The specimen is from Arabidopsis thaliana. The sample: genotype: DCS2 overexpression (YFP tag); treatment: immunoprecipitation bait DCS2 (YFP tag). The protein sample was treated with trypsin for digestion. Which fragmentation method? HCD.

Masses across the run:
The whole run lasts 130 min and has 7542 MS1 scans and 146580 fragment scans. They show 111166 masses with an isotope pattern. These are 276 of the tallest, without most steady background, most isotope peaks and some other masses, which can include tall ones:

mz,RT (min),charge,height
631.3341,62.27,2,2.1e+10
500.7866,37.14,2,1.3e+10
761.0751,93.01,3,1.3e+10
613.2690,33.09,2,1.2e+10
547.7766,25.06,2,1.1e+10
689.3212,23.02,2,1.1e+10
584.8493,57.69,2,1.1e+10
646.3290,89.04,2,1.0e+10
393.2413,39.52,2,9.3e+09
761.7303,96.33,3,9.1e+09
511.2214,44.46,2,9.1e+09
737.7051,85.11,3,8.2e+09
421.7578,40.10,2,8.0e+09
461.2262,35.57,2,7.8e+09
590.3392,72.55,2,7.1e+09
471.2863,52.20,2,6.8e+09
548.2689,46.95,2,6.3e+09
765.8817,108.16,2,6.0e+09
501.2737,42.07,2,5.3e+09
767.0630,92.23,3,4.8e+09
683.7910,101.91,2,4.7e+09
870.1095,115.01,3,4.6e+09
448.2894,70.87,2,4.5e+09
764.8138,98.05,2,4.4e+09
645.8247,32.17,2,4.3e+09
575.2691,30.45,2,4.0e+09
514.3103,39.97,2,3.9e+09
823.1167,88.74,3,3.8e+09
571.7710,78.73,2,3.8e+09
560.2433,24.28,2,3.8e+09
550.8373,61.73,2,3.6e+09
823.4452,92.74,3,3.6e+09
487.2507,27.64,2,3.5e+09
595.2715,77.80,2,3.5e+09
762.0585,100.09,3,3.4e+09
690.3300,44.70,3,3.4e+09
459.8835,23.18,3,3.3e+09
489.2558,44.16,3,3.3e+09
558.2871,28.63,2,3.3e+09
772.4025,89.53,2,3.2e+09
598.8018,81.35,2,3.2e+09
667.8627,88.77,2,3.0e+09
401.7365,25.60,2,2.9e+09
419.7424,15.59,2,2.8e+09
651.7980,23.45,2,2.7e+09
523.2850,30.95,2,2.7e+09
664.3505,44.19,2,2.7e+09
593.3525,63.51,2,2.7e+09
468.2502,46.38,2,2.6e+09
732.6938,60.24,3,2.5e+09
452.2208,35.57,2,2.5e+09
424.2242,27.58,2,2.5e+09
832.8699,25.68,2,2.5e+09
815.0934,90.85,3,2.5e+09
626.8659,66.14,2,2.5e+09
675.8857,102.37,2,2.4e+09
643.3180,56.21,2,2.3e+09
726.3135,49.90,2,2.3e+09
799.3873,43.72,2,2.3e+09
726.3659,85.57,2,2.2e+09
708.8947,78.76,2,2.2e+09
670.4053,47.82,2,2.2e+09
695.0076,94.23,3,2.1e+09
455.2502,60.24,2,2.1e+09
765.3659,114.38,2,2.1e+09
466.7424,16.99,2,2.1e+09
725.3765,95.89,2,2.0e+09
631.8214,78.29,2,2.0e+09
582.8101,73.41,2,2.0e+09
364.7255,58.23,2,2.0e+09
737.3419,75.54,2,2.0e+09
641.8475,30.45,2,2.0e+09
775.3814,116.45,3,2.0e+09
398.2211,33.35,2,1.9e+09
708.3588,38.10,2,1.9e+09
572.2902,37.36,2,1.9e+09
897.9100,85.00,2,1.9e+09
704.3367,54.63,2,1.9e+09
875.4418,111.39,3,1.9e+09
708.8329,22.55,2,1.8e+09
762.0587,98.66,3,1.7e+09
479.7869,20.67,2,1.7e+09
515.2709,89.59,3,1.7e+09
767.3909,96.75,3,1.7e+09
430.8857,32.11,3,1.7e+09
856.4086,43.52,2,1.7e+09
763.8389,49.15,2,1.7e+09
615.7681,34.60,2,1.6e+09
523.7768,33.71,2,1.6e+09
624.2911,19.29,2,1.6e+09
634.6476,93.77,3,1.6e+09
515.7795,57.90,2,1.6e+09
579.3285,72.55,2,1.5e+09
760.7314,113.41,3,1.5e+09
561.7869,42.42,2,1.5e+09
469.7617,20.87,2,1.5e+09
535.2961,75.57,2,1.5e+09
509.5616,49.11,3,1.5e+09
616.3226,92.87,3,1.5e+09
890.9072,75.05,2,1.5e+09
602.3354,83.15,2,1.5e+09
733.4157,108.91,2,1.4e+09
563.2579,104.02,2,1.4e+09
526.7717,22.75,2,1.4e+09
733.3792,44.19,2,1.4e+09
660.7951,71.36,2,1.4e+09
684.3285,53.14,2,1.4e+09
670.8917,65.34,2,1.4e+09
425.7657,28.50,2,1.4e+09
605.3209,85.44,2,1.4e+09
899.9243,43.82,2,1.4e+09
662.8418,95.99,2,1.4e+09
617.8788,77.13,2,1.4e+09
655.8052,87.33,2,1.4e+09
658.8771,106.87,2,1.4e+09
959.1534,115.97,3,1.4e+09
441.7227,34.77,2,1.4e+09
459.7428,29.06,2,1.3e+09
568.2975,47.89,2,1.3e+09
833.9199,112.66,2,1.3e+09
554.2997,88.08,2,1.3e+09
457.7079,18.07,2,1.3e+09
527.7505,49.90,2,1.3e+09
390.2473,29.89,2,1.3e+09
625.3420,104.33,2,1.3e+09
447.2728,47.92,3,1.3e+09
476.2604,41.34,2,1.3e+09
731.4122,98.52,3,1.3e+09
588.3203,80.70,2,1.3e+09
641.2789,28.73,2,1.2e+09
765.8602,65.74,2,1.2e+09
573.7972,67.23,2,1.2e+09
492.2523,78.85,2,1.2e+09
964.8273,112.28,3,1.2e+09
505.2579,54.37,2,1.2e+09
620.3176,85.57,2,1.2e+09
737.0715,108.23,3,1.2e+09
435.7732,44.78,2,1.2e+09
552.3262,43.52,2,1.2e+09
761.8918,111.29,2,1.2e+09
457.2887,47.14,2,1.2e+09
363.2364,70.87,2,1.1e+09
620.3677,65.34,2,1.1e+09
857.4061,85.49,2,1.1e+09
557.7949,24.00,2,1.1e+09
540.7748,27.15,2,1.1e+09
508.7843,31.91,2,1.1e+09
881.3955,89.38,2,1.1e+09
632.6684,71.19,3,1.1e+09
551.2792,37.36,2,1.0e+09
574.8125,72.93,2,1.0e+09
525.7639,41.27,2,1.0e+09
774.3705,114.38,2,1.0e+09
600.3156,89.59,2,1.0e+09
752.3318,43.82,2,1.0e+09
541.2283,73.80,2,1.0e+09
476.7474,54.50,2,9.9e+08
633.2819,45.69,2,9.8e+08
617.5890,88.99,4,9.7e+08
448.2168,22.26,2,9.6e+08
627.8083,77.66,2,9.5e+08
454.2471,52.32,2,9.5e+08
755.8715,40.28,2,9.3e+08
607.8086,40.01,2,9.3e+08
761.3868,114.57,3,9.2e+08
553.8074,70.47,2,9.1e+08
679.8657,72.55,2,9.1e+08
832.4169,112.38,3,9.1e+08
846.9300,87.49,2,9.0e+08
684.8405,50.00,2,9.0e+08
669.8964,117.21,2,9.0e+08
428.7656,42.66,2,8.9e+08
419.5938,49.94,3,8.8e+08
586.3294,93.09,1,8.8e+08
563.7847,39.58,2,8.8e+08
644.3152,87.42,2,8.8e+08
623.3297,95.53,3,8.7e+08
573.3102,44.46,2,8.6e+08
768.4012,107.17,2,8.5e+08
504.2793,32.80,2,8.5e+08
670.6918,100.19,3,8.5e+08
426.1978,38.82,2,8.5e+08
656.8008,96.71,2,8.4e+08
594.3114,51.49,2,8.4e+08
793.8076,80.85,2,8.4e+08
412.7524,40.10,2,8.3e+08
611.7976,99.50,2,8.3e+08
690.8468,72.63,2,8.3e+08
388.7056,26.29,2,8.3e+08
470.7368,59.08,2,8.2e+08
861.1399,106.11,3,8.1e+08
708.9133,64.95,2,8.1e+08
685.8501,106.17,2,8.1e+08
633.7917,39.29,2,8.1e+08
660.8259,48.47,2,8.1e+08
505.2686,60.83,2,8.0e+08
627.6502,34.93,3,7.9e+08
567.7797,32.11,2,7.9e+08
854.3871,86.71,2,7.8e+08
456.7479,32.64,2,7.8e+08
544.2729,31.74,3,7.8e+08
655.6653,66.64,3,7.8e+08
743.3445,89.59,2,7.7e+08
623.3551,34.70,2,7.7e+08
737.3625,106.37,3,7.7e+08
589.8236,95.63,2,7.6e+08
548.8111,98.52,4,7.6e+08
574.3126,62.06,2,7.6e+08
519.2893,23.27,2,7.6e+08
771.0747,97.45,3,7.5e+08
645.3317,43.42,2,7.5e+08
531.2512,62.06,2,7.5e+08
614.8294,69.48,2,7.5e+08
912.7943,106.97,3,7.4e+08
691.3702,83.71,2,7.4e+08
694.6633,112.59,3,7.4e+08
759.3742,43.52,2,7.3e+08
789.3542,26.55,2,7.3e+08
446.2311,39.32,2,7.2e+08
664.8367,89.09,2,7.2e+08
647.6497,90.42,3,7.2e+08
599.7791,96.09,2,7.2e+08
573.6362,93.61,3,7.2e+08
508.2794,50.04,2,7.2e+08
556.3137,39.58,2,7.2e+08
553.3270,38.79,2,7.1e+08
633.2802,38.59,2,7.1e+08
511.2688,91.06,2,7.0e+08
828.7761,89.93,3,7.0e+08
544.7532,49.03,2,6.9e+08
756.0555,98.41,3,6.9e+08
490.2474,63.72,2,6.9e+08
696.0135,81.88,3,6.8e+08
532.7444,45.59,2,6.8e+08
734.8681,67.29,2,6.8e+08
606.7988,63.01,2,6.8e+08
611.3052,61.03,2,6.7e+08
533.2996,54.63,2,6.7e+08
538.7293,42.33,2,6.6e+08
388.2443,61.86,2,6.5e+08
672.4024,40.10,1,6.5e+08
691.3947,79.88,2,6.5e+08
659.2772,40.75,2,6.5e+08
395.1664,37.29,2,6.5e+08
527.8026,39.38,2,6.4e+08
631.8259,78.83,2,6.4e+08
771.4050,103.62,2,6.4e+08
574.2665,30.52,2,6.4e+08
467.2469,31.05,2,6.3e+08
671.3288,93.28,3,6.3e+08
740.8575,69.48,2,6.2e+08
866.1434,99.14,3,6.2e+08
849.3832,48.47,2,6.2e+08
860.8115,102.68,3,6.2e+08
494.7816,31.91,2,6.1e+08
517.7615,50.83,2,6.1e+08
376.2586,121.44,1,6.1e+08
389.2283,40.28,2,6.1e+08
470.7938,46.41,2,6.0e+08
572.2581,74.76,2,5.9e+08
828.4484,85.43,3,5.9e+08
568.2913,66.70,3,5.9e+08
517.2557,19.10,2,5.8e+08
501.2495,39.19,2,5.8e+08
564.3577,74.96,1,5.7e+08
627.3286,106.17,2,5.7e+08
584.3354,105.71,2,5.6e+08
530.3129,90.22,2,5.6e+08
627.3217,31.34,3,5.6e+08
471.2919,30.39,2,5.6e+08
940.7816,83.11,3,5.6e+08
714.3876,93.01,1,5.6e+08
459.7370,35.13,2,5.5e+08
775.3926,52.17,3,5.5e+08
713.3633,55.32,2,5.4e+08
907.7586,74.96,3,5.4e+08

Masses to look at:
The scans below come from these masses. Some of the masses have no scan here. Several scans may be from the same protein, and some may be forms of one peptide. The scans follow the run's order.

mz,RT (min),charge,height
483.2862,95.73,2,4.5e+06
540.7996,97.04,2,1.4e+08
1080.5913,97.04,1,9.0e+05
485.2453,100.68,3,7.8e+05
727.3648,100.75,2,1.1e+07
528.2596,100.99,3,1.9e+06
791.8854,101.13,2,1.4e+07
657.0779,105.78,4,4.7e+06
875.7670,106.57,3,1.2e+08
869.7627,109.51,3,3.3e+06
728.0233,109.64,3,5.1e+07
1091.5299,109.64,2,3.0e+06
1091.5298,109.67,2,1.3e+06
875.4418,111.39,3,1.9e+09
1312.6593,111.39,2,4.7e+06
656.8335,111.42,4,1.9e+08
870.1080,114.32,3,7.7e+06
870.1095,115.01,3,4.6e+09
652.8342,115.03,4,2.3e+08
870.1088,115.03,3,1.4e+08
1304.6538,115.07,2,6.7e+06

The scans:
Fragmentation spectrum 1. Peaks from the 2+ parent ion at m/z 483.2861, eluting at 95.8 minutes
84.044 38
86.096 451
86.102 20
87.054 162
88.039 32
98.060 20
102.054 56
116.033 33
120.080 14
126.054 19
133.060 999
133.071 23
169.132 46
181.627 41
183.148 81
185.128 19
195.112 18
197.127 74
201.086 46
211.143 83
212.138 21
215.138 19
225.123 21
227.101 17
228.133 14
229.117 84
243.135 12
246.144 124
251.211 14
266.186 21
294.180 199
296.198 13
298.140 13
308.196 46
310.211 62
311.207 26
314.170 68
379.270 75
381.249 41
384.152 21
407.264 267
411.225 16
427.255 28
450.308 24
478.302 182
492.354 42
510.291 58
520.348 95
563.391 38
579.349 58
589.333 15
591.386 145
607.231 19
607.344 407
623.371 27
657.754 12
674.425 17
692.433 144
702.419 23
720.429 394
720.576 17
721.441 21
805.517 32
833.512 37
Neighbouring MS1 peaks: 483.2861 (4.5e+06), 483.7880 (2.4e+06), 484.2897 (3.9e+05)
Possible identities:
* IPPVLAELN (99%)
Peak labels: 133.060: y1 | 86.096: imm(L/I) | 607.344: int PPVLAE | 720.429: b7 | 407.264: b4 | 294.180: int PPV | 478.302: int PPVLA | 87.054: imm(N) | 591.386: b6 | 692.433: a7 | 246.144: y2 | 520.348: b5 | 229.117: y2-NH3 | 211.143: b2 | 183.148: a2 | 379.270: a4 | 197.127: int PV | 314.170: int LAE | 310.211: int PVL | 510.291: int PVLAE | 102.054: imm(E) | 308.196: b3 | 169.132: int PV-CO | 201.086: int AE | 492.354: a5 | 381.249: int PVLA | 84.044: imm(E-H2O) | 563.391: a6 | 833.512: b8 | 116.033: y1-NH3 | 805.517: a8 | 427.255: int LAEL | 623.371: int PVLAEL | 702.419: b7-H2O | 225.123: int EL-H2O | 215.138: int EL-CO | 185.128: int LA | 195.112: int PP | 228.133: y2-H2O | 243.135: int EL

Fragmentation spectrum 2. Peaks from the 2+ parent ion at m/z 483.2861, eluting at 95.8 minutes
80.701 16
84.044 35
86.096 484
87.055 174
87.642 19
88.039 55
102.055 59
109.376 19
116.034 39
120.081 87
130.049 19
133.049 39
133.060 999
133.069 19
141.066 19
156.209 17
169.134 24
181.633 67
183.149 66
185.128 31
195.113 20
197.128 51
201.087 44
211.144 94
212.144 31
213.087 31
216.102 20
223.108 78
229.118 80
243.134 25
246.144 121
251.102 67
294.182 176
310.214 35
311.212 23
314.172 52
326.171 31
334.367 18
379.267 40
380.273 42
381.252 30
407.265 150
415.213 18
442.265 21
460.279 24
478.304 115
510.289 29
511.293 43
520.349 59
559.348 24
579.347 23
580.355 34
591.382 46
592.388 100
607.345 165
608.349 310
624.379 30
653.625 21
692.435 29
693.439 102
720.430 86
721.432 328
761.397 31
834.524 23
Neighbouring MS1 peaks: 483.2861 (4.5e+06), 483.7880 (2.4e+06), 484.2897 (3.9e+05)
The same precursor as scan 1 and at about the same time. Shared peaks include that scan's b2, b4, b5, b6, b7, y1 and y2.
Possible identities:
* IPPVLAELN (99%)
Peak labels: 133.060: y1 | 86.096: imm(L/I) | 294.182: int PPV | 87.055: imm(N) | 607.345: int PPVLAE | 407.265: b4 | 246.144: y2 | 478.304: int PPVLA | 211.144: b2 | 720.430: b7 | 229.118: y2-NH3 | 183.149: a2 | 520.349: b5 | 102.055: imm(E) | 314.172: int LAE | 197.128: int PV | 591.382: b6 | 201.087: int AE | 379.267: a4 | 116.034: y1-NH3 | 84.044: imm(E-H2O) | 310.214: int PVL | 185.128: int LA | 381.252: int PVLA | 510.289: int PVLAE | 692.435: a7 | 243.134: int EL | 169.134: int PV-CO | 195.113: int PP

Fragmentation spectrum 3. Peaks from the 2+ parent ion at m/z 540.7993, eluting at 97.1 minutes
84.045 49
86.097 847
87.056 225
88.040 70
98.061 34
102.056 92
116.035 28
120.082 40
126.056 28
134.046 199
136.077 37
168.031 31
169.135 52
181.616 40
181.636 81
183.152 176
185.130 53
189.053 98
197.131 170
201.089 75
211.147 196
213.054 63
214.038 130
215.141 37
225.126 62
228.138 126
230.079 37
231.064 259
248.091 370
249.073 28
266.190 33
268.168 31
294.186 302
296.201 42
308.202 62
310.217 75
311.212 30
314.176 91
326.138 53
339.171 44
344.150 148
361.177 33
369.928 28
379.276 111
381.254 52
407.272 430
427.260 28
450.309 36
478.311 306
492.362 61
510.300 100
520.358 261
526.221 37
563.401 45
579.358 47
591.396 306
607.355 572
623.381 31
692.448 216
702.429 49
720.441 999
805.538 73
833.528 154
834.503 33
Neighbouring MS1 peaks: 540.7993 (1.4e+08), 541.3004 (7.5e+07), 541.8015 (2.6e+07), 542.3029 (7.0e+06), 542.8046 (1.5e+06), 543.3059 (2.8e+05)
Compared with scan 1, the neutral mass is about 115.03 Da heavier. Recurring here: scan 1's b2, b3, b4, b5, b6, b7 and b8. Shifted by that mass: scan 1's y1 to 248.091 (y2 here), y2 to 361.177 (y3 here).
Possible identities:
* IPPVLAELND (99%)
Peak labels: 720.441: b7 | 86.097: imm(L/I) | 607.355: int PPVLAE | 407.272: b4 | 248.091: y2 | 591.396: b6 | 478.311: int PPVLA | 294.186: int PPV | 520.358: b5 | 231.064: y2-NH3 | 87.056: imm(N) | 692.448: a7 | 134.046: y1 | 211.147: b2 | 183.152: a2 | 197.131: int PV | 833.528: b8 | 344.150: y3-NH3 | 228.138: int LN | 379.276: a4 | 510.300: int PVLAE | 102.056: imm(E) | 314.176: int LAE | 310.217: int PVL | 201.089: int AE | 88.040: imm(D) | 308.202: b3 | 492.362: a5 | 185.130: int LA | 169.135: int PV-CO | 381.254: int PVLA | 702.429: b7-H2O | 84.045: imm(E-H2O) | 563.401: a6 | 230.079: y2-H2O | 361.177: y3 | 116.035: y1-H2O | 427.260: int LAEL

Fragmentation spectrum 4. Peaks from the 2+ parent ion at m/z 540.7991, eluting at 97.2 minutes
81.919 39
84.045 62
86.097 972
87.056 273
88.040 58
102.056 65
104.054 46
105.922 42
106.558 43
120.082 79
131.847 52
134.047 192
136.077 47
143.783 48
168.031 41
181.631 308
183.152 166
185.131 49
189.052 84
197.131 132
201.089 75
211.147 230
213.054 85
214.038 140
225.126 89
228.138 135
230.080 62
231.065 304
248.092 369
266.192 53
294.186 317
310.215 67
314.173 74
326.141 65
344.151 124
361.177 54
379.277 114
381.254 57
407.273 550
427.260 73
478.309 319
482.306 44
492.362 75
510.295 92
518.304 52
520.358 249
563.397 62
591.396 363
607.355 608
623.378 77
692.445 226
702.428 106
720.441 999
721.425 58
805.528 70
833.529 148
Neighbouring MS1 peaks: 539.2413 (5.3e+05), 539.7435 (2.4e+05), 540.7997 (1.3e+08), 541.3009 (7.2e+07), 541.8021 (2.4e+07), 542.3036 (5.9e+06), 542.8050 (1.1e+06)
Same precursor as scan 3 and at about the same time. Shared peaks include scan 3's b4, b5, b6, b7, b8, y1, y2 and y3.
Possible identities:
* IPPVLAELND (99%)
Peak labels: 720.441: b7 | 86.097: imm(L/I) | 607.355: int PPVLAE | 407.273: b4 | 248.092: y2 | 591.396: b6 | 478.309: int PPVLA | 294.186: int PPV | 231.065: y2-NH3 | 87.056: imm(N) | 520.358: b5 | 211.147: b2 | 692.445: a7 | 134.047: y1 | 183.152: a2 | 833.529: b8 | 228.138: int LN | 197.131: int PV | 344.151: y3-NH3 | 379.277: a4 | 702.428: b7-H2O | 201.089: int AE | 492.362: a5 | 427.260: int LAEL | 805.528: a8 | 102.056: imm(E) | 563.397: a6 | 84.045: imm(E-H2O) | 230.080: y2-H2O | 88.040: imm(D) | 381.254: int PVLA | 361.177: y3 | 185.131: int LA

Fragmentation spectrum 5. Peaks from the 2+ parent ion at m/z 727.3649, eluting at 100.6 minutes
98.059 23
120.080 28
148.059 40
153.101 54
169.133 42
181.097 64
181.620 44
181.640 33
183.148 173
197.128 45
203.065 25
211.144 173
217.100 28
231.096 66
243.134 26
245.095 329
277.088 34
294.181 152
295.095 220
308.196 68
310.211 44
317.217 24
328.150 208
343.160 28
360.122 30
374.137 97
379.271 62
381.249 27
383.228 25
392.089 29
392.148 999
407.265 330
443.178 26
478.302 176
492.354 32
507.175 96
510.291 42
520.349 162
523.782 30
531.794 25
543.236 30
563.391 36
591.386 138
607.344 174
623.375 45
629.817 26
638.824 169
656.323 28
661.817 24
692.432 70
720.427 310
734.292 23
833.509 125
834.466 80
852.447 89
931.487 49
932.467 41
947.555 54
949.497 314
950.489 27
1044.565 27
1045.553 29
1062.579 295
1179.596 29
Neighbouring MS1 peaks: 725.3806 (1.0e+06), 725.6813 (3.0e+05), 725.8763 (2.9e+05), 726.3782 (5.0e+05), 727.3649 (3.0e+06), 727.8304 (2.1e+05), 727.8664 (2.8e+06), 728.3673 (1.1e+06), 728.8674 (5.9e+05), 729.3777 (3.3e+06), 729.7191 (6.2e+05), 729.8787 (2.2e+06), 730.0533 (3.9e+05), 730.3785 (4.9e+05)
Against scan 3, this peptide measures about 373.13 Da heavier. Recurring here: scan 3's b2, b3, b4, b5, b6, b7 and b8. Moved by the same mass: scan 3's y1 to 507.175 (y4 here).
Possible identities:
* IPPVLAELNDPM(+15.99)E (99%)
Peak labels: 392.148: y3 | 407.265: b4 | 245.095: int PM(+15.99) | 720.427: b7 | 1062.579: b10 | 295.095: y2 | 328.150: y3-CH4SO | 478.302: int PPVLA | 607.344: int PPVLAE | 183.148: a2 | 211.144: b2 | 520.349: b5 | 294.181: int PPV | 591.386: b6 | 833.509: b8 | 374.137: y3-H2O | 507.175: y4 | 692.432: a7 | 308.196: b3 | 231.096: y2-CH4SO | 379.271: a4 | 947.555: b9 | 623.375: int PVLAEL | 197.128: int PV | 310.211: int PVL | 510.291: int PVLAE | 169.133: int PV-CO | 148.059: y1 | 563.391: a6 | 277.088: y2-H2O | 492.354: a5 | 360.122: int DPM(+15.99) | 1045.553: b10-NH3 | 343.160: int LND | 217.100: int PM(+15.99)-CO | 381.249: int PVLA | 1044.565: b10-H2O | 443.178: y4-CH4SO | 243.134: int EL

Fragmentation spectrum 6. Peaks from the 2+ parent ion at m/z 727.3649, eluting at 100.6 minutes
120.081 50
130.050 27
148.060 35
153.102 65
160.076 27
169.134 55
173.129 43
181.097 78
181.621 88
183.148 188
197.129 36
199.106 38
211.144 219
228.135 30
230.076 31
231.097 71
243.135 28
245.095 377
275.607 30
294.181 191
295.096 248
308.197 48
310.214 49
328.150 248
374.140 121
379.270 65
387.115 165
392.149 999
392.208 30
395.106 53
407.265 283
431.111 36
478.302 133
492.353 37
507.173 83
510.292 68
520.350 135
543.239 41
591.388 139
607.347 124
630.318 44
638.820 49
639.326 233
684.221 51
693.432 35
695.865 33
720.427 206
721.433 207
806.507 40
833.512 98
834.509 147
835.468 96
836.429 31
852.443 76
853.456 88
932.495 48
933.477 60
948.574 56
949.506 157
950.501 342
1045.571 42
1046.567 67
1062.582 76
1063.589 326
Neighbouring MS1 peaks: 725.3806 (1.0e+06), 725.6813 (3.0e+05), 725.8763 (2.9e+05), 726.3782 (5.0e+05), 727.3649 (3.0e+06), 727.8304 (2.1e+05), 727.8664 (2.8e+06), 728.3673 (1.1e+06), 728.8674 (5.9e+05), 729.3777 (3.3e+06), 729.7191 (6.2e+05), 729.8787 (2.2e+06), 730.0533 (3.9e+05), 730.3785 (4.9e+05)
Same precursor as scan 5 and at about the same time. Recurring here: that scan's b6, b7, b8, b10, y1, y2, y3 and y4.
Possible identities:
* IPPVLAELNDPM(+15.99)E (99%)
Peak labels: 392.149: y3 | 407.265: b4 | 328.150: y3-CH4SO | 295.096: y2 | 211.144: b2 | 720.427: b7 | 294.181: int PPV | 183.148: a2 | 591.388: b6 | 520.350: b5 | 478.302: int PPVLA | 607.347: int PPVLAE | 374.140: y3-H2O | 833.512: b8 | 507.173: y4 | 1062.582: b10 | 231.097: y2-CH4SO | 510.292: int PVLAE | 379.270: a4 | 310.214: int PVL | 308.197: b3 | 492.353: a5 | 148.060: y1 | 130.050: y1-H2O

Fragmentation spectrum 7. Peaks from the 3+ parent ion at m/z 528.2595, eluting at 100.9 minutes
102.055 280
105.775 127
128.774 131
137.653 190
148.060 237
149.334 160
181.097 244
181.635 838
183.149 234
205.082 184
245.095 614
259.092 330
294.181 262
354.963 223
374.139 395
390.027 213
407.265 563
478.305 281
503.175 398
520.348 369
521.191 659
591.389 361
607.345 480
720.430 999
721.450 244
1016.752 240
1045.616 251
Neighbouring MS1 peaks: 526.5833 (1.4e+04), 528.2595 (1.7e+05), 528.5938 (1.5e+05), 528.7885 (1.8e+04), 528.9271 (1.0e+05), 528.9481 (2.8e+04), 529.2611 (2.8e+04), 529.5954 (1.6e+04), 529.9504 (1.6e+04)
Compared with scan 5, this peptide measures about 129.04 Da heavier. Shared peaks include scan 5's b4, b5, b6, b7 and y1. Moved by the same mass: that scan's y3 to 521.191 (y4 here).
Possible identities:
* IPPVLAELNDPM(+15.99)EE (90%)
Peak labels: 720.430: b7 | 521.191: y4 | 245.095: int PM(+15.99) | 407.265: b4 | 607.345: int PPVLAE | 503.175: y4-H2O | 374.139: int PM(+15.99)E | 520.348: b5 | 591.389: b6 | 259.092: y2-H2O | 478.305: int PPVLA | 102.055: imm(E) | 294.181: int PPV | 148.060: y1 | 183.149: a2

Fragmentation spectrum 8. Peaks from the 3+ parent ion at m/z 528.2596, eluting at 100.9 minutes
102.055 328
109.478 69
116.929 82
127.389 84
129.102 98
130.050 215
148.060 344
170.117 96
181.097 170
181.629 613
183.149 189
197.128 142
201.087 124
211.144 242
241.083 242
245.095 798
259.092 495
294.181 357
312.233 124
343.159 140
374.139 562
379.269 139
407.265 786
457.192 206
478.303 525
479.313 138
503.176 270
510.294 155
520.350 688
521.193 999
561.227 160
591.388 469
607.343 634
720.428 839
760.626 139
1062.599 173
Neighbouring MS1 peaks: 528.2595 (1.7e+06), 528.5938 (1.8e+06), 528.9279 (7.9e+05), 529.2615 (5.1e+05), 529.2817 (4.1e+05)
The same precursor as scan 7 and at about the same time. The peaks in common include scan 7's b4, b5, b6, b7, y1 and y4.
Possible identities:
* IPPVLAELNDPM(+15.99)EE (99%)
Peak labels: 521.193: y4 | 720.428: b7 | 245.095: int PM(+15.99) | 407.265: b4 | 520.350: b5 | 607.343: int PPVLAE | 374.139: int PM(+15.99)E | 478.303: int PPVLA | 259.092: y2-H2O | 591.388: b6 | 294.181: int PPV | 148.060: y1 | 102.055: imm(E) | 503.176: y4-H2O | 211.144: b2 | 130.050: y1-H2O | 457.192: y4-CH4SO | 183.149: a2 | 510.294: int PVLAE | 197.128: int PV | 343.159: int LND | 379.269: a4 | 201.087: int AE

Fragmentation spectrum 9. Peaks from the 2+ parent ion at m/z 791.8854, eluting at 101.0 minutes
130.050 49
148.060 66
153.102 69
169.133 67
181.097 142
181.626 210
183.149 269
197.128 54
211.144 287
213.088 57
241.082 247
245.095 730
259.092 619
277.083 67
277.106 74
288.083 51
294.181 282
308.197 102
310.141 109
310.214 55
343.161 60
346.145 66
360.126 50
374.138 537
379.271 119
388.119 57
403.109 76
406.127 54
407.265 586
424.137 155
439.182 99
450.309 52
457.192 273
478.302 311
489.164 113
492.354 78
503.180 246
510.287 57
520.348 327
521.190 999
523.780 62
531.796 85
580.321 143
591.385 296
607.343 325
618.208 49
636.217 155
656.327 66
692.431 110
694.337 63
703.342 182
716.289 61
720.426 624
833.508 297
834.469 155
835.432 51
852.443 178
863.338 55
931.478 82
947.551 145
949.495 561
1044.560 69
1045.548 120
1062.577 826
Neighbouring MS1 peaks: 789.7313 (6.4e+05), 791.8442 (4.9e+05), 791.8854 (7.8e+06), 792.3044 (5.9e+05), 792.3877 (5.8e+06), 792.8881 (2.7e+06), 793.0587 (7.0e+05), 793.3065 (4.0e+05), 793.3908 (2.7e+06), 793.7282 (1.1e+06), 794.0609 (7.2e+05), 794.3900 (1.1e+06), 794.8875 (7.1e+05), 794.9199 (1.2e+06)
Same neutral mass as scan 7, in a different charge state and at about the same time. Shared peaks include that scan's b4, b5, b6, b7, y1 and y4.
Possible identities:
* IPPVLAELNDPM(+15.99)EE (99%)
Peak labels: 521.190: y4 | 1062.577: b10 | 245.095: int PM(+15.99) | 720.426: b7 | 259.092: y2-H2O | 407.265: b4 | 374.138: int PM(+15.99)E | 520.348: b5 | 607.343: int PPVLAE | 478.302: int PPVLA | 833.508: b8 | 591.385: b6 | 211.144: b2 | 294.181: int PPV | 457.192: y4-CH4SO | 183.149: a2 | 503.180: y4-H2O | 636.217: y5 | 424.137: y3 | 947.551: b9 | 1045.548: b10-NH3 | 379.271: a4 | 489.164: int DPM(+15.99)E | 692.431: a7 | 308.197: b3 | 492.354: a5 | 277.106: y2 | 277.083: int M(+15.99)E | 169.133: int PV-CO | 148.060: y1 | 343.161: int LND | 213.088: int DP | 310.214: int PVL | 863.338: y7 | 197.128: int PV | 406.127: y3-H2O | 618.208: y5-H2O | 130.050: y1-H2O

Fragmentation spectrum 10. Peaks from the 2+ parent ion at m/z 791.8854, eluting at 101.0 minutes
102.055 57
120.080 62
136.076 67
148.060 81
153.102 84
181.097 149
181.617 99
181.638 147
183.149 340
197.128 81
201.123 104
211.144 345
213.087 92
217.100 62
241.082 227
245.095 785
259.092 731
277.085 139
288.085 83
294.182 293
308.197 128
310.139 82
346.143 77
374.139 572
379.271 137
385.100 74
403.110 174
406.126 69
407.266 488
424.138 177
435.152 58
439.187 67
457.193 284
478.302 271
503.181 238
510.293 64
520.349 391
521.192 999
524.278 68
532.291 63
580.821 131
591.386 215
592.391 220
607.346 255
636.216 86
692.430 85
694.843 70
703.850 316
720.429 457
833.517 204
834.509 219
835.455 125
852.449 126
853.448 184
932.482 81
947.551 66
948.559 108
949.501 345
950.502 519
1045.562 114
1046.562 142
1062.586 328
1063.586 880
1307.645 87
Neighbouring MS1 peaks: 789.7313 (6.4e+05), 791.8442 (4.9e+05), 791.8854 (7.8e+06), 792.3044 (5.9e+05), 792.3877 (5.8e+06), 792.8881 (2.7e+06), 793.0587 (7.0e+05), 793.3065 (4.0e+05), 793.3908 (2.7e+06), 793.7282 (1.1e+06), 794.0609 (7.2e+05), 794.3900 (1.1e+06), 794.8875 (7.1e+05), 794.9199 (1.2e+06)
The same precursor as scan 9 and at about the same time. Recurring here: scan 9's b7, b8, b9, b10, y1, y3, y4 and y5.
Possible identities:
* IPPVLAELNDPM(+15.99)EE (99%)
Peak labels: 521.192: y4 | 259.092: y2-H2O | 374.139: int PM(+15.99)E | 407.266: b4 | 720.429: b7 | 520.349: b5 | 211.144: b2 | 183.149: a2 | 1062.586: b10 | 294.182: int PPV | 457.193: y4-CH4SO | 478.302: int PPVLA | 607.346: int PPVLAE | 503.181: y4-H2O | 591.386: b6 | 833.517: b8 | 424.138: y3 | 1046.562: b10-NH3 M+1 | 379.271: a4 | 308.197: b3 | 1045.562: b10-NH3 | 636.216: y5 | 692.430: a7 | 148.060: y1 | 406.126: y3-H2O | 947.551: b9 | 510.293: int PVLAE | 102.055: imm(E)

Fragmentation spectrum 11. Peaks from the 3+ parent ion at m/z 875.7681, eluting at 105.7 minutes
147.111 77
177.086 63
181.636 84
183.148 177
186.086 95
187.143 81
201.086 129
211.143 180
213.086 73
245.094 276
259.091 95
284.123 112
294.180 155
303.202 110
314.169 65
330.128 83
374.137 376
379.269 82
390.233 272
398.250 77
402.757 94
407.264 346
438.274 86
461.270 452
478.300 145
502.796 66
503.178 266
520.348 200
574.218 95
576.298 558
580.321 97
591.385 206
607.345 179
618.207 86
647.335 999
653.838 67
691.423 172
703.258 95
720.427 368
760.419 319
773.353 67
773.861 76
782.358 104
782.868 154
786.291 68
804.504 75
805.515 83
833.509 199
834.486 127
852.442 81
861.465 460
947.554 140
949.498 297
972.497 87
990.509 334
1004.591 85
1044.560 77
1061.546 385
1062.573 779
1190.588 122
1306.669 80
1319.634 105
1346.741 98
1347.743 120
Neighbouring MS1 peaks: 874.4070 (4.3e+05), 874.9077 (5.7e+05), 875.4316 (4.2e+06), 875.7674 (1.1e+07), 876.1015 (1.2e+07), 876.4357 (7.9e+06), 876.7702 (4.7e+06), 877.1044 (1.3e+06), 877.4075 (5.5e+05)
Relative to scan 8, this peptide measures about 1042.53 Da heavier. Shared peaks include scan 8's b2, b4, b5, b6 and b7. Moved by the same mass: that scan's y1 to 1190.588 (y12 here).
Possible identities:
* IPPVLAELNDPM(+15.99)EEAETIAN(+0.98)ASGVK (98%)
Peak labels: 647.335: y7 | 1062.573: b10 | 576.298: y6 | 861.465: y9 | 461.270: y5 | 1061.546: y11 | 374.137: int PM(+15.99)E | 720.427: b7 | 407.264: b4 | 990.509: y10 | 760.419: y8 | 245.094: int PM(+15.99) | 390.233: y4 | 503.178: int PM(+15.99)EE | 591.385: b6 | 520.348: b5 | 833.509: b8 | 211.143: b2 | 607.345: int PPVLAE | 183.148: a2 | 294.180: int PPV | 478.300: int PPVLA | 947.554: b9 | 201.086: int AE | 1190.588: y12 | 303.202: y3 | 1319.634: y13 | 782.358: y15++ | 703.258: int PM(+15.99)EEAE | 574.218: int PM(+15.99)EEA | 259.091: int EE | 972.497: y10-H2O | 330.128: int EEA | 805.515: a8 | 379.269: a4 | 1306.669: b12 | 1044.560: b10-H2O | 147.111: y1 | 773.861: y15-H2O++ M+1 | 213.086: int DP | 773.353: y15-H2O++ | 314.169: int LAE

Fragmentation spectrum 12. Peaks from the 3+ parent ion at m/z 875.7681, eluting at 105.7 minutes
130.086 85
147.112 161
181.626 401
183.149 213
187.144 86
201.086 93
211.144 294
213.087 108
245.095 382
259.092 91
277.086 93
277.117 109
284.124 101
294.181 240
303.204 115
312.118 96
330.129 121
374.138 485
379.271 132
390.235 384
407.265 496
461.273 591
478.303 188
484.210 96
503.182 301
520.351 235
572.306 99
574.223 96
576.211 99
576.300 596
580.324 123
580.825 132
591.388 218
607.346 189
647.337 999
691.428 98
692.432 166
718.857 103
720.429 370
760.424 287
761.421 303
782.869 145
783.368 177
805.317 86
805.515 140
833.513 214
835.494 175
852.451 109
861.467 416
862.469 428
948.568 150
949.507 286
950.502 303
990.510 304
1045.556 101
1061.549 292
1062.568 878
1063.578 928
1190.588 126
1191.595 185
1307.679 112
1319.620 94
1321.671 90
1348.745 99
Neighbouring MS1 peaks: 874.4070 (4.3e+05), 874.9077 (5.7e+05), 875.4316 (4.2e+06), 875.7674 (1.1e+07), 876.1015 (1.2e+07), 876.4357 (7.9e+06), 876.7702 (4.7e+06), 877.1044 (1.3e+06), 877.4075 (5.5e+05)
Same precursor as scan 11 and at about the same time. Recurring here: that scan's y6, y7, y8, y9, y10, y11, y12 and y13.
Possible identities:
* IPPVLAELNDPM(+15.99)EEAETIAN(+0.98)ASGVK (99%)
Peak labels: 647.337: y7 | 576.300: y6 | 461.273: y5 | 407.265: b4 | 374.138: int PM(+15.99)E | 862.469: y9 M+1 | 861.467: y9 | 390.235: y4 | 245.095: int PM(+15.99) | 720.429: b7 | 990.510: y10 | 503.182: int PM(+15.99)EE | 211.144: b2 | 1061.549: y11 | 760.424: y8 | 294.181: int PPV | 520.351: b5 | 591.388: b6 | 833.513: b8 | 183.149: a2 | 607.346: int PPVLAE | 478.303: int PPVLA | 692.432: a7 | 147.112: y1 | 805.515: a8 | 379.271: a4 | 1190.588: y12 | 330.129: int EEA | 303.204: y3 | 213.087: int DP | 1045.556: b10-NH3 | 312.118: int EEA-H2O | 1319.620: y13 | 201.086: int AE | 277.086: int M(+15.99)E | 259.092: int EE | 130.086: y1-NH3

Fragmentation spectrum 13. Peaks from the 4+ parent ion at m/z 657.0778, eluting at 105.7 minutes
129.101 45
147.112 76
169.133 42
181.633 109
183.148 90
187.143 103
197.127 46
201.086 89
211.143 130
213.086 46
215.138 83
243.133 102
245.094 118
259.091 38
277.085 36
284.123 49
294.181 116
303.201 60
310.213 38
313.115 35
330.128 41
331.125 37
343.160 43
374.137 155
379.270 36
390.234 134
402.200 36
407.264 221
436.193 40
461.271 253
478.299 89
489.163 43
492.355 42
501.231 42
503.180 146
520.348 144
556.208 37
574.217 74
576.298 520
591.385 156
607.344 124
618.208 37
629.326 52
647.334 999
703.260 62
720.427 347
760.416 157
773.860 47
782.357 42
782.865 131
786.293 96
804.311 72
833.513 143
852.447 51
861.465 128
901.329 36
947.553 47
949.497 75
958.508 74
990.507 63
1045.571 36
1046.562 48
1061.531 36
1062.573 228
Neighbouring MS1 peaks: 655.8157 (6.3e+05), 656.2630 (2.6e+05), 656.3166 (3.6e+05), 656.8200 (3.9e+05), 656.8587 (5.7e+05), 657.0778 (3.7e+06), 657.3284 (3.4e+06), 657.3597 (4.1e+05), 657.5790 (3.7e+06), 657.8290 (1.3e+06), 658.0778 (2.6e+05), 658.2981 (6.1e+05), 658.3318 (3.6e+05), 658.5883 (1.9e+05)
Same neutral mass as scan 11, in a different charge state and at about the same time. Recurring here: scan 11's y4, y5, y6, y7, y8, y9, y10 and y15++.
Possible identities:
* IPPVLAELNDPM(+15.99)EEAETIAN(+0.98)ASGVK (99%)
Peak labels: 647.334: y7 | 576.298: y6 | 720.427: b7 | 461.271: y5 | 1062.573: b10 | 407.264: b4 | 760.416: y8 | 591.385: b6 | 374.137: int PM(+15.99)E | 503.180: int PM(+15.99)EE | 520.348: b5 | 833.513: b8 | 390.234: y4 | 211.143: b2 | 861.465: y9 | 607.344: int PPVLAE | 245.094: int PM(+15.99) | 294.181: int PPV | 187.143: int TI-CO | 243.133: int EL | 183.148: a2 | 478.299: int PPVLA | 201.086: int AE | 215.138: int TI | 147.112: y1 | 574.217: int PM(+15.99)EEA | 990.507: y10 | 703.260: int PM(+15.99)EEAE | 303.201: y3 | 629.326: y7-H2O | 947.553: b9 | 197.127: int PV | 213.086: int DP | 129.101: y1-H2O | 343.160: int LND | 489.163: int DPM(+15.99)E | 782.357: y15++ | 169.133: int PV-CO | 492.355: a5 | 330.128: int EEA | 259.091: int EE | 310.213: int PVL | 331.125: int N(+0.98)ASG | 379.270: a4 | 277.085: int M(+15.99)E

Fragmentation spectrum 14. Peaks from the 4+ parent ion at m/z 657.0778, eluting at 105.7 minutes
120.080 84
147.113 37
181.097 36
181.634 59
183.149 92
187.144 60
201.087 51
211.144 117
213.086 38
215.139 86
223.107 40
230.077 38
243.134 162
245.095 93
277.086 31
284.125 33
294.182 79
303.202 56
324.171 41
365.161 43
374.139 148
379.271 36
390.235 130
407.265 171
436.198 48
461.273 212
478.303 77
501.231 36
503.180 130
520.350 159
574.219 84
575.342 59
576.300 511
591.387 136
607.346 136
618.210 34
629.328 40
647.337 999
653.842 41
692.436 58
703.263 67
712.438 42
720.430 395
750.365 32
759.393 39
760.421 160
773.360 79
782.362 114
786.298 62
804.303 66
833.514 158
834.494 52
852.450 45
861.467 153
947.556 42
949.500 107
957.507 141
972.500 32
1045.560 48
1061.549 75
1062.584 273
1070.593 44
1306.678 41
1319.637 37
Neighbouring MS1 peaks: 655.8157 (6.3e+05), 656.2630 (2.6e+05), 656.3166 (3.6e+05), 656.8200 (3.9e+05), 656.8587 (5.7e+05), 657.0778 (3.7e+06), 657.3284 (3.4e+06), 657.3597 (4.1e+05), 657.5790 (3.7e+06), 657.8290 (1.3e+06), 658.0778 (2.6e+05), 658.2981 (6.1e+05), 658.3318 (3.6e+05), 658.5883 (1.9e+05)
Same precursor as scan 13 and at about the same time. Shared peaks include that scan's y3, y4, y5, y6, y7, y8, y9 and y15++.
Possible identities:
* IPPVLAELNDPM(+15.99)EEAETIAN(+0.98)ASGVK (99%)
Peak labels: 647.337: y7 | 576.300: y6 | 720.430: b7 | 1062.584: b10 | 461.273: y5 | 407.265: b4 | 243.134: int EL | 760.421: y8 | 520.350: b5 | 833.514: b8 | 861.467: y9 | 374.139: int PM(+15.99)E | 591.387: b6 | 607.346: int PPVLAE | 390.235: y4 | 503.180: int PM(+15.99)EE | 211.144: b2 | 782.362: y15++ | 245.095: int PM(+15.99) | 183.149: a2 | 215.139: int TI | 574.219: int PM(+15.99)EEA | 294.182: int PPV | 773.360: y15-H2O++ | 478.303: int PPVLA | 1061.549: y11 | 703.263: int PM(+15.99)EEAE | 187.144: int TI-CO | 692.436: a7 | 303.202: y3 | 201.087: int AE | 1045.560: b10-NH3 | 947.556: b9 | 324.171: y7++ | 1306.678: b12 | 629.328: y7-H2O | 230.077: int ND | 213.086: int DP | 147.113: y1 | 1319.637: y13 | 379.271: a4 | 972.500: y10-H2O | 750.365: y15-CH4SO++ | 277.086: int M(+15.99)E

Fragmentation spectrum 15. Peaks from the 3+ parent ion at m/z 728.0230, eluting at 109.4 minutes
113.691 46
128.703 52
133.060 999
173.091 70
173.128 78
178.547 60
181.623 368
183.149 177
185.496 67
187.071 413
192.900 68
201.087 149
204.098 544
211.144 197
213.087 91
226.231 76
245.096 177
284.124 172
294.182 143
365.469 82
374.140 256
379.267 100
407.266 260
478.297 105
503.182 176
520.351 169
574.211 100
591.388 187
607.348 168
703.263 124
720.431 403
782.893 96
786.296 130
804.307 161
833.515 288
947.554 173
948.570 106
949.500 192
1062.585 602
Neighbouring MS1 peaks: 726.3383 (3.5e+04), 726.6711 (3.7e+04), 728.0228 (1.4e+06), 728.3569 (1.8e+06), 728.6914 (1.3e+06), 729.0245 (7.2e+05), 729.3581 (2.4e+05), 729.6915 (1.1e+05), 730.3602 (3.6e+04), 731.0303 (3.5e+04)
Compared with scan 8, the neutral mass is about 599.29 Da heavier. Recurring here: scan 8's b2, b4, b5, b6 and b7.
Possible identities:
* IPPVLAELNDPM(+15.99)EEAETIAN (99%)
Peak labels: 133.060: y1 | 1062.585: b10 | 204.098: y2 | 187.071: y2-NH3 | 720.431: b7 | 833.515: b8 | 407.266: b4 | 374.140: int PM(+15.99)E | 211.144: b2 | 591.388: b6 | 183.149: a2 | 245.096: int PM(+15.99) | 503.182: int PM(+15.99)EE | 947.554: b9 | 520.351: b5 | 607.348: int PPVLAE | 201.087: int AE | 294.182: int PPV | 703.263: int PM(+15.99)EEAE | 213.087: int DP | 173.091: int AE-CO

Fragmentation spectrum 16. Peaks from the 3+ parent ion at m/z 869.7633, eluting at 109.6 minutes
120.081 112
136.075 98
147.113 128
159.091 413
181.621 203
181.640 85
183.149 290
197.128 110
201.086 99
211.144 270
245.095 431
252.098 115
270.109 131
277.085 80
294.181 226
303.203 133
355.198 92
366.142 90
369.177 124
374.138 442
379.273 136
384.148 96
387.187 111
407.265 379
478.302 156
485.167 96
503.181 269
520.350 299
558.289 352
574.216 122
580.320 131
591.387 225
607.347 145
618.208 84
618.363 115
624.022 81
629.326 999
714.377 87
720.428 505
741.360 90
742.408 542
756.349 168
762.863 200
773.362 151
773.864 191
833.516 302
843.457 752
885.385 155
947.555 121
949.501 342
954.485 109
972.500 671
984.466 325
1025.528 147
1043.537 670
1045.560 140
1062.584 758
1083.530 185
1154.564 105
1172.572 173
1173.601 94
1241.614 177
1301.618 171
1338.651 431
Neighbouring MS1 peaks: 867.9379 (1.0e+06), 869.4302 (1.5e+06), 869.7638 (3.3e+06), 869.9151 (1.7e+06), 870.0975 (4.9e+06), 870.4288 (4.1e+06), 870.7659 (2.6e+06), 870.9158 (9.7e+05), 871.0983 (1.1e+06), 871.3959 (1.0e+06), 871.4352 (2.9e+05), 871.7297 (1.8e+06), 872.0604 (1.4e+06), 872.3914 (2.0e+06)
Relative to scan 13, this peptide measures about 18.01 Da lighter. Shared peaks include that scan's b5, b6, b7, b8, b9, b10, y1 and y3. Shifted by that mass: that scan's y6 to 558.289, y7 to 629.326, y8 to 742.408, y9 to 843.457, y10 to 972.500.
Possible identities:
* IPPVLAELNDPM(+15.99)EEAETIAN(-17.03)ASGVK (70%)
Peak labels: 629.326: y7 | 1062.584: b10 | 843.457: y9 | 972.500: y10 | 1043.537: y11 | 742.408: y8 | 720.428: b7 | 374.138: int PM(+15.99)E | 245.095: int PM(+15.99) | 407.265: b4 | 558.289: y6 | 833.516: b8 | 520.350: b5 | 183.149: a2 | 211.144: b2 | 503.181: int PM(+15.99)EE | 294.181: int PPV | 591.387: b6 | 773.864: y15++ M+1 | 1172.572: y12 | 1301.618: y13 | 478.302: int PPVLA | 773.362: y15++ | 1025.528: y11-H2O | 607.347: int PPVLAE | 1045.560: b10-NH3 | 379.273: a4 | 303.203: y3 | 147.113: y1 | 574.216: int PM(+15.99)EEA | 947.555: b9 | 197.128: int PV | 954.485: y10-H2O | 1154.564: y12-H2O | 201.086: int AE | 741.360: y15-CH4SO++ | 277.085: int M(+15.99)E

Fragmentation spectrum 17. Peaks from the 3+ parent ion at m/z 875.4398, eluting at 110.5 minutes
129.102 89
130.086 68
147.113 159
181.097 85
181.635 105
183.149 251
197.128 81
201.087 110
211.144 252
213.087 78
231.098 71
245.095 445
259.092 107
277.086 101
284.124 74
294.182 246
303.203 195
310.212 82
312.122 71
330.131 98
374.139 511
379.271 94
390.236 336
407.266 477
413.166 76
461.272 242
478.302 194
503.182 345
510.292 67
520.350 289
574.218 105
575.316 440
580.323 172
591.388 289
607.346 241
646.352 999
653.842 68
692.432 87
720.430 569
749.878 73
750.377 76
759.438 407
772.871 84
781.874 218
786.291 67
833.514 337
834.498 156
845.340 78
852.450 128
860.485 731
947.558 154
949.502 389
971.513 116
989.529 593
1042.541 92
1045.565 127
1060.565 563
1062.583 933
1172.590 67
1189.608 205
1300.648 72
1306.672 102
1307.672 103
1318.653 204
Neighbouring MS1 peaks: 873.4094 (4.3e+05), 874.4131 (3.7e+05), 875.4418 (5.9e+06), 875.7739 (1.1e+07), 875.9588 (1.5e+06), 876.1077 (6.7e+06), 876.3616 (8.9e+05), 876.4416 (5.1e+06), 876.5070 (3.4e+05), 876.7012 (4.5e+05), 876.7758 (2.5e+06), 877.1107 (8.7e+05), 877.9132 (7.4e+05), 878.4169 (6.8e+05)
Compared with scan 13, this peptide measures about 0.98 Da lighter. Shared peaks include that scan's b7, b8, b9, b10, y1, y3, y4 and y5. Shifted by that mass: scan 13's y6 to 575.316, y7 to 646.352, y8 to 759.438, y9 to 860.485, y10 to 989.529.
Possible identities:
* IPPVLAELNDPM(+15.99)EEAETIANASGVK (99%)
Peak labels: 646.352: y7 | 1062.583: b10 | 860.485: y9 | 989.529: y10 | 720.430: b7 | 1060.565: y11 | 374.139: int PM(+15.99)E | 407.266: b4 | 245.095: int PM(+15.99) | 575.316: y6 | 759.438: y8 | 503.182: int PM(+15.99)EE | 833.514: b8 | 390.236: y4 | 520.350: b5 | 591.388: b6 | 211.144: b2 | 183.149: a2 | 294.182: int PPV | 461.272: y5 | 607.346: int PPVLAE | 781.874: y15++ | 1189.608: y12 | 1318.653: y13 | 303.203: y3 | 478.302: int PPVLA | 147.113: y1 | 947.558: b9 | 1045.565: b10-NH3 | 971.513: y10-H2O | 201.087: int AE | 259.092: int EE | 574.218: int PM(+15.99)EEA | 1307.672: b12 M+1 | 1306.672: b12 | 277.086: int M(+15.99)E | 330.131: int EEA | 379.271: a4 | 129.102: y1-H2O | 692.432: a7 | 772.871: y15-H2O++ | 310.212: int PVL | 197.128: int PV | 213.087: int DP | 750.377: y15-CH4SO++ M+1 | 749.878: y15-CH4SO++ | 1300.648: y13-H2O | 312.122: int EEA-H2O | 231.098: int ET | 130.086: y1-NH3 | 510.292: int PVLAE | 1172.590: y12-NH3

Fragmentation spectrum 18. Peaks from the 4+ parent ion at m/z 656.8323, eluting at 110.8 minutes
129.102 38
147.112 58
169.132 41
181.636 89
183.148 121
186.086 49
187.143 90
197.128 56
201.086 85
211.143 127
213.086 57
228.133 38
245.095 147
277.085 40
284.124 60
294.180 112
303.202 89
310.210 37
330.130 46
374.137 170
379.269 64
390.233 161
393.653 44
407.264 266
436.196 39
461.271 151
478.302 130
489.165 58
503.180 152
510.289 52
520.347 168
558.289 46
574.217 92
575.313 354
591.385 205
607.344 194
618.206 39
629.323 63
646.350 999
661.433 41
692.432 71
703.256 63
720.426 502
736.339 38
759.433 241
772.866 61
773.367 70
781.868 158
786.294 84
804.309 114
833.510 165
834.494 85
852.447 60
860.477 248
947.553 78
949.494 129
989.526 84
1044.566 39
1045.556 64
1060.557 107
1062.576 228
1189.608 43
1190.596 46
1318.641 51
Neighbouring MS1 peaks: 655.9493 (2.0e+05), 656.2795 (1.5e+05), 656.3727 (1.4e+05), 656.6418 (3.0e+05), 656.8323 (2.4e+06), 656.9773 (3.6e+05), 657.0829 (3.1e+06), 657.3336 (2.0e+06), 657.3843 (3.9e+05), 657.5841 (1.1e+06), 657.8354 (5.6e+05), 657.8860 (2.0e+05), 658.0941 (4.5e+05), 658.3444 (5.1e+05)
Same neutral mass as scan 17, at another charge and at about the same time. Recurring here: that scan's y7, y8, y9, y10, y11, y12, y13 and y15++.
Possible identities:
* IPPVLAELNDPM(+15.99)EEAETIANASGVK (99%)
Peak labels: 646.350: y7 | 720.426: b7 | 575.313: y6 | 407.264: b4 | 860.477: y9 | 759.433: y8 | 1062.576: b10 | 591.385: b6 | 607.344: int PPVLAE | 374.137: int PM(+15.99)E | 520.347: b5 | 833.510: b8 | 390.233: y4 | 781.868: y15++ | 503.180: int PM(+15.99)EE | 461.271: y5 | 245.095: int PM(+15.99) | 478.302: int PPVLA | 211.143: b2 | 183.148: a2 | 294.180: int PPV | 1060.557: y11 | 574.217: int PM(+15.99)EEA | 303.202: y3 | 201.086: int AE | 989.526: y10 | 947.553: b9 | 692.432: a7 | 773.367: y15-H2O++ M+1 | 379.269: a4 | 1045.556: b10-NH3 | 629.323: y7-NH3 | 703.256: int PM(+15.99)EEAE | 772.866: y15-H2O++ | 489.165: int DPM(+15.99)E | 147.112: y1 | 213.086: int DP | 197.128: int PV | 510.289: int PVLAE | 1318.641: y13 | 186.086: int AN | 558.289: y6-NH3 | 330.130: int EEA | 1189.608: y12 | 169.132: int PV-CO | 277.085: int M(+15.99)E | 1044.566: b10-H2O | 228.133: int LN | 129.102: y1-H2O | 310.210: int PVL

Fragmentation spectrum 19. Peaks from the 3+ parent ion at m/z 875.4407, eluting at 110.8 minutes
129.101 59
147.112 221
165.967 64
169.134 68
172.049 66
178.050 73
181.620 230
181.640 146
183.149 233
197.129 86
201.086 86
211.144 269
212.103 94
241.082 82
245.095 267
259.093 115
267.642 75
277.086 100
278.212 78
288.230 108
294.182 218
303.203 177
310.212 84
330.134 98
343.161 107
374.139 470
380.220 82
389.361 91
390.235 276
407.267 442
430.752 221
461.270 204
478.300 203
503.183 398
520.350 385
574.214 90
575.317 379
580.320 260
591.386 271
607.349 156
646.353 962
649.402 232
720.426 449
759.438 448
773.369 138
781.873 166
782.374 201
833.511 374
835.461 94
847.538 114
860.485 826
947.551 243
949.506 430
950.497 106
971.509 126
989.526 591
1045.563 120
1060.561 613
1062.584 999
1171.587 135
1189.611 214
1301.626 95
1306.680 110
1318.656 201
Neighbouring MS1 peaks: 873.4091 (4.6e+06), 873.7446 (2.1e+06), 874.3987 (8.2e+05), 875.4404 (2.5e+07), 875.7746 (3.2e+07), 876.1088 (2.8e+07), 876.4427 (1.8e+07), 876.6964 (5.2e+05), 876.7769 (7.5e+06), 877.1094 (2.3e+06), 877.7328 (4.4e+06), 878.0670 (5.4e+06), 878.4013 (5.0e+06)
The same neutral mass as scan 18, in a different charge state and at about the same time. Shared peaks include that scan's y7, y8, y9, y10, y11, y12, y13 and y15++.
Possible identities:
* IPPVLAELNDPM(+15.99)EEAETIANASGVK (99%)
Peak labels: 1062.584: b10 | 646.353: y7 | 860.485: y9 | 1060.561: y11 | 989.526: y10 | 374.139: int PM(+15.99)E | 720.426: b7 | 759.438: y8 | 407.267: b4 | 503.183: int PM(+15.99)EE | 520.350: b5 | 575.317: y6 | 833.511: b8 | 390.235: y4 | 591.386: b6 | 211.144: b2 | 245.095: int PM(+15.99) | 947.551: b9 | 183.149: a2 | 430.752: y9++ | 147.112: y1 | 294.182: int PPV | 1189.611: y12 | 461.270: y5 | 478.300: int PPVLA | 782.374: y15++ M+1 | 1318.656: y13 | 303.203: y3 | 781.873: y15++ | 607.349: int PPVLAE | 773.369: y15-NH3++ | 1171.587: y12-H2O | 971.509: y10-H2O | 1045.563: b10-NH3 | 259.093: int EE | 1306.680: b12 | 343.161: int LND | 277.086: int M(+15.99)E | 1301.626: y13-NH3 | 574.214: int PM(+15.99)EEA | 197.129: int PV | 201.086: int AE | 310.212: int PVL | 380.220: y8++ | 241.082: int EE-H2O | 169.134: int PV-CO | 129.101: y1-H2O

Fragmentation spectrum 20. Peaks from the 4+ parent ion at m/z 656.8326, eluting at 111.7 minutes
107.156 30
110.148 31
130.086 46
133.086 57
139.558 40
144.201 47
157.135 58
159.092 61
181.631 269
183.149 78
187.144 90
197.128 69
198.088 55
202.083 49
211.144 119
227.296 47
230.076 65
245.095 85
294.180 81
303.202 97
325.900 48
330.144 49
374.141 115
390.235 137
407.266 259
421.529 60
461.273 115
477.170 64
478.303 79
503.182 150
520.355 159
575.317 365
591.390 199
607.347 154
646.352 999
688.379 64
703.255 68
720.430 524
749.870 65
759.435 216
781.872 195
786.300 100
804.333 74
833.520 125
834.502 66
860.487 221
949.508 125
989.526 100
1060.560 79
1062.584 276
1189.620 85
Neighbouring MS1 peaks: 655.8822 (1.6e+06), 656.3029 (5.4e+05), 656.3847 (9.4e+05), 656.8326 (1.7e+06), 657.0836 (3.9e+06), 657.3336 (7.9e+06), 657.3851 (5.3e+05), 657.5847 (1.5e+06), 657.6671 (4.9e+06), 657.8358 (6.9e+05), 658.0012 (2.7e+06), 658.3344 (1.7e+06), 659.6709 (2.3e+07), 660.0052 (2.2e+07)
The same neutral mass as scan 19, at another charge. Shared peaks include that scan's y6, y7, y8, y9, y10, y11, y12 and y15++.
Possible identities:
* IPPVLAELNDPM(+15.99)EEAETIANASGVK (99%)
Peak labels: 646.352: y7 | 720.430: b7 | 575.317: y6 | 1062.584: b10 | 407.266: b4 | 860.487: y9 | 759.435: y8 | 591.390: b6 | 781.872: y15++ | 520.355: b5 | 607.347: int PPVLAE | 503.182: int PM(+15.99)EE | 390.235: y4 | 833.520: b8 | 211.144: b2 | 374.141: int PM(+15.99)E | 461.273: y5 | 989.526: y10 | 303.202: y3 | 245.095: int PM(+15.99) | 1189.620: y12 | 294.180: int PPV | 1060.560: y11 | 478.303: int PPVLA | 183.149: a2 | 197.128: int PV | 230.076: int ND | 749.870: y15-CH4SO++ | 202.083: int ND-CO | 330.144: int NASG | 130.086: y1-NH3

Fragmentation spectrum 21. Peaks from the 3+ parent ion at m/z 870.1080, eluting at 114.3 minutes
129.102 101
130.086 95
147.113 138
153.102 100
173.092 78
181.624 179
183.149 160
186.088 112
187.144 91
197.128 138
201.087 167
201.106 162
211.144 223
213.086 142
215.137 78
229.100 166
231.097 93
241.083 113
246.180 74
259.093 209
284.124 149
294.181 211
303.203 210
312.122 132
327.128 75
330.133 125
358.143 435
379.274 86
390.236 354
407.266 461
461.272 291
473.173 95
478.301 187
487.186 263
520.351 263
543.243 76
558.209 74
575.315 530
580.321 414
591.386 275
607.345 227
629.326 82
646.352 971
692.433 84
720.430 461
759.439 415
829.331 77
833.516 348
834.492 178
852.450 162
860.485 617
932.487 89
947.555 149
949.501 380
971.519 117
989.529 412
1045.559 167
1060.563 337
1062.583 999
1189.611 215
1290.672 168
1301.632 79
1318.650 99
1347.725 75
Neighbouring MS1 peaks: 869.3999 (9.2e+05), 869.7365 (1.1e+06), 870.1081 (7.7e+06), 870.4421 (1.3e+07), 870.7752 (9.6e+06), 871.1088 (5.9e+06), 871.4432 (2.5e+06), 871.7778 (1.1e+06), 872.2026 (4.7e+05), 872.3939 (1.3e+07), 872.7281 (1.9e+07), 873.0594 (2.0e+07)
Against scan 17, the neutral mass is about 16.00 Da lighter. Recurring here: scan 17's y6, y7, y8, y9, y10, y11, y12 and y13. Shifted by that mass: scan 17's b12 to 1290.672.
Possible identities:
* IPPVLAELNDPMEEAETIANASGVK (99%)
Peak labels: 1062.583: b10 | 646.352: y7 | 860.485: y9 | 575.315: y6 | 407.266: b4 | 720.430: b7 | 358.143: int PME | 759.439: y8 | 989.529: y10 | 390.236: y4 | 833.516: b8 | 1060.563: y11 | 461.272: y5 | 591.386: b6 | 487.186: int PMEE | 520.351: b5 | 607.345: int PPVLAE | 211.144: b2 | 1189.611: y12 | 294.181: int PPV | 303.203: y3 | 259.093: int EE | 478.301: int PPVLA | 1290.672: b12 | 201.087: int AE | 1045.559: b10-NH3 | 229.100: int PM | 201.106: int PM-CO | 183.149: a2 | 947.555: b9 | 213.086: int DP | 197.128: int PV | 147.113: y1 | 971.519: y10-H2O | 241.083: int EE-H2O | 186.088: int AN | 129.102: y1-H2O | 1318.650: y13 | 130.086: y1-NH3 | 473.173: int DPME | 231.097: int ET | 187.144: int TI-CO | 379.274: a4 | 692.433: a7 | 629.326: y7-NH3 | 1301.632: y13-NH3 | 173.092: int AE-CO | 215.137: int TI | 327.128: int NDP | 246.180: y2

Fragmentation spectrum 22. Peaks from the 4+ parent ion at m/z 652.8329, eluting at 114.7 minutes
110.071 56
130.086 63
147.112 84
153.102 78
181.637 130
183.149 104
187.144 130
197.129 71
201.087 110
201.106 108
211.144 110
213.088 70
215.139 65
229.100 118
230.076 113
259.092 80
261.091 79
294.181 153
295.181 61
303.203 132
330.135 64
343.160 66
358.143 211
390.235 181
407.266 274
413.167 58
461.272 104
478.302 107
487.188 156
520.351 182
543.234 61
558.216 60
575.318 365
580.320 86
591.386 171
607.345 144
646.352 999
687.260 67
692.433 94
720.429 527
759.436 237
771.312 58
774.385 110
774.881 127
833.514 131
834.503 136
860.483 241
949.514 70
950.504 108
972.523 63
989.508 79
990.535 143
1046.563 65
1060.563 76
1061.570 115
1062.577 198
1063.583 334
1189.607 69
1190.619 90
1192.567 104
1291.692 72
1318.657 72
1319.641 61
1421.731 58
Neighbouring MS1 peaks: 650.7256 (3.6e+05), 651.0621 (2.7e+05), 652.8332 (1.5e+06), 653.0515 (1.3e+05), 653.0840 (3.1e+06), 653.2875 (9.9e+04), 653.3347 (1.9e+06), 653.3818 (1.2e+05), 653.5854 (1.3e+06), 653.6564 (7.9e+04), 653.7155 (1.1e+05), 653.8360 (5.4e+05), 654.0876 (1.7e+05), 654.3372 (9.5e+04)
The same neutral mass as scan 21, in a different charge state and at about the same time. The peaks in common include scan 21's y5, y6, y7, y8, y9, y11, y12 and y13.
Possible identities:
* IPPVLAELNDPMEEAETIANASGVK (99%)
Peak labels: 646.352: y7 | 720.429: b7 | 575.318: y6 | 407.266: b4 | 860.483: y9 | 759.436: y8 | 358.143: int PME | 1062.577: b10 | 520.351: b5 | 390.235: y4 | 591.386: b6 | 487.188: int PMEE | 294.181: int PPV | 607.345: int PPVLAE | 303.203: y3 | 833.514: b8 | 187.144: int TI-CO | 229.100: int PM | 230.076: int ND | 211.144: b2 | 201.087: int AE | 201.106: int PM-CO | 478.302: int PPVLA | 183.149: a2 | 461.272: y5 | 692.433: a7 | 1190.619: y12 M+1 | 147.112: y1 | 259.092: int EE | 261.091: int ME | 1060.563: y11 | 1318.657: y13 | 197.129: int PV | 213.088: int DP | 1189.607: y12 | 343.160: int LND | 215.139: int TI | 130.086: y1-NH3

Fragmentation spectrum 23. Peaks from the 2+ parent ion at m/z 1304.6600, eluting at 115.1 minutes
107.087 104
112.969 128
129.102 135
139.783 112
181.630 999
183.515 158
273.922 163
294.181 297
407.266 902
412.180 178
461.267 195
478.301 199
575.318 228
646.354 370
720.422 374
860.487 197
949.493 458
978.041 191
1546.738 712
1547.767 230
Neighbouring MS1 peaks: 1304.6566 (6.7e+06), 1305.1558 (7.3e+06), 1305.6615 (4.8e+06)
The same neutral mass as scan 22, in a different charge state and at about the same time. Recurring here: that scan's b4, b7, y5, y6, y7 and y9.
Possible identities:
* IPPVLAELNDPMEEAETIANASGVK (90%)
Peak labels: 407.266: b4 | 1546.738: y15 | 720.422: b7 | 646.354: y7 | 294.181: int PPV | 575.318: y6 | 478.301: int PPVLA | 860.487: y9 | 461.267: y5 | 129.102: y1-H2O

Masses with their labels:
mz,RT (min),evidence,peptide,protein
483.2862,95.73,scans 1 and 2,IPPVLAELN,RH35 (or a close relative)
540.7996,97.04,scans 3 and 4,IPPVLAELND,RH35
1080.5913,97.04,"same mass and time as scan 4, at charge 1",IPPVLAELND,RH35
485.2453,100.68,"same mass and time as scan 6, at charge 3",IPPVLAELNDPM(+15.99)E,RH35
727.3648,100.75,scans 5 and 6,IPPVLAELNDPM(+15.99)E,RH35
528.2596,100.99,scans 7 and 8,IPPVLAELNDPM(+15.99)EE,RH35
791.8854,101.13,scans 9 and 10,IPPVLAELNDPM(+15.99)EE,RH35
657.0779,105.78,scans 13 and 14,IPPVLAELNDPM(+15.99)EEAETIAN(+0.98)ASGVK,RH35
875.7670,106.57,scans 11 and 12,IPPVLAELNDPM(+15.99)EEAETIAN(+0.98)ASGVK,RH35
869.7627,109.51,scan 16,IPPVLAELNDPM(+15.99)EEAETIAN(-17.03)ASGVK (uncertain),"RH35, if the peptide is right"
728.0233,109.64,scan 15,IPPVLAELNDPM(+15.99)EEAETIAN,RH35
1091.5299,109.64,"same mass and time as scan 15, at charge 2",IPPVLAELNDPM(+15.99)EEAETIAN,RH35
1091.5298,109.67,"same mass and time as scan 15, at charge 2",IPPVLAELNDPM(+15.99)EEAETIAN,RH35
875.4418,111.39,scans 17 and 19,IPPVLAELNDPM(+15.99)EEAETIANASGVK,RH35
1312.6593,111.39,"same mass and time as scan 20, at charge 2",IPPVLAELNDPM(+15.99)EEAETIANASGVK,RH35
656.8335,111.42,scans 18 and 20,IPPVLAELNDPM(+15.99)EEAETIANASGVK,RH35
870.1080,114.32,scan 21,IPPVLAELNDPMEEAETIANASGVK,RH35
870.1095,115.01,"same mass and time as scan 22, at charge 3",IPPVLAELNDPMEEAETIANASGVK,RH35
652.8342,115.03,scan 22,IPPVLAELNDPMEEAETIANASGVK,RH35
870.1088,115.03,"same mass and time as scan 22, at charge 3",IPPVLAELNDPMEEAETIANASGVK,RH35
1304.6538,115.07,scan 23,IPPVLAELNDPMEEAETIANASGVK,RH35

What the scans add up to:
- Scans 1, 2, 3, 4, 5, 6, 7, 8, 9, 10, 11, 12, 13, 14, 15, 17, 18, 19, 20, 21, 22 and 23: 6 peptides of DEAD-box ATP-dependent RNA helicase 35 (RH35, Q9LU46). These scans cover residues 524-548 of its 591 residues. 1 of the peptides could also come from a close relative. Scan 16 may belong here too.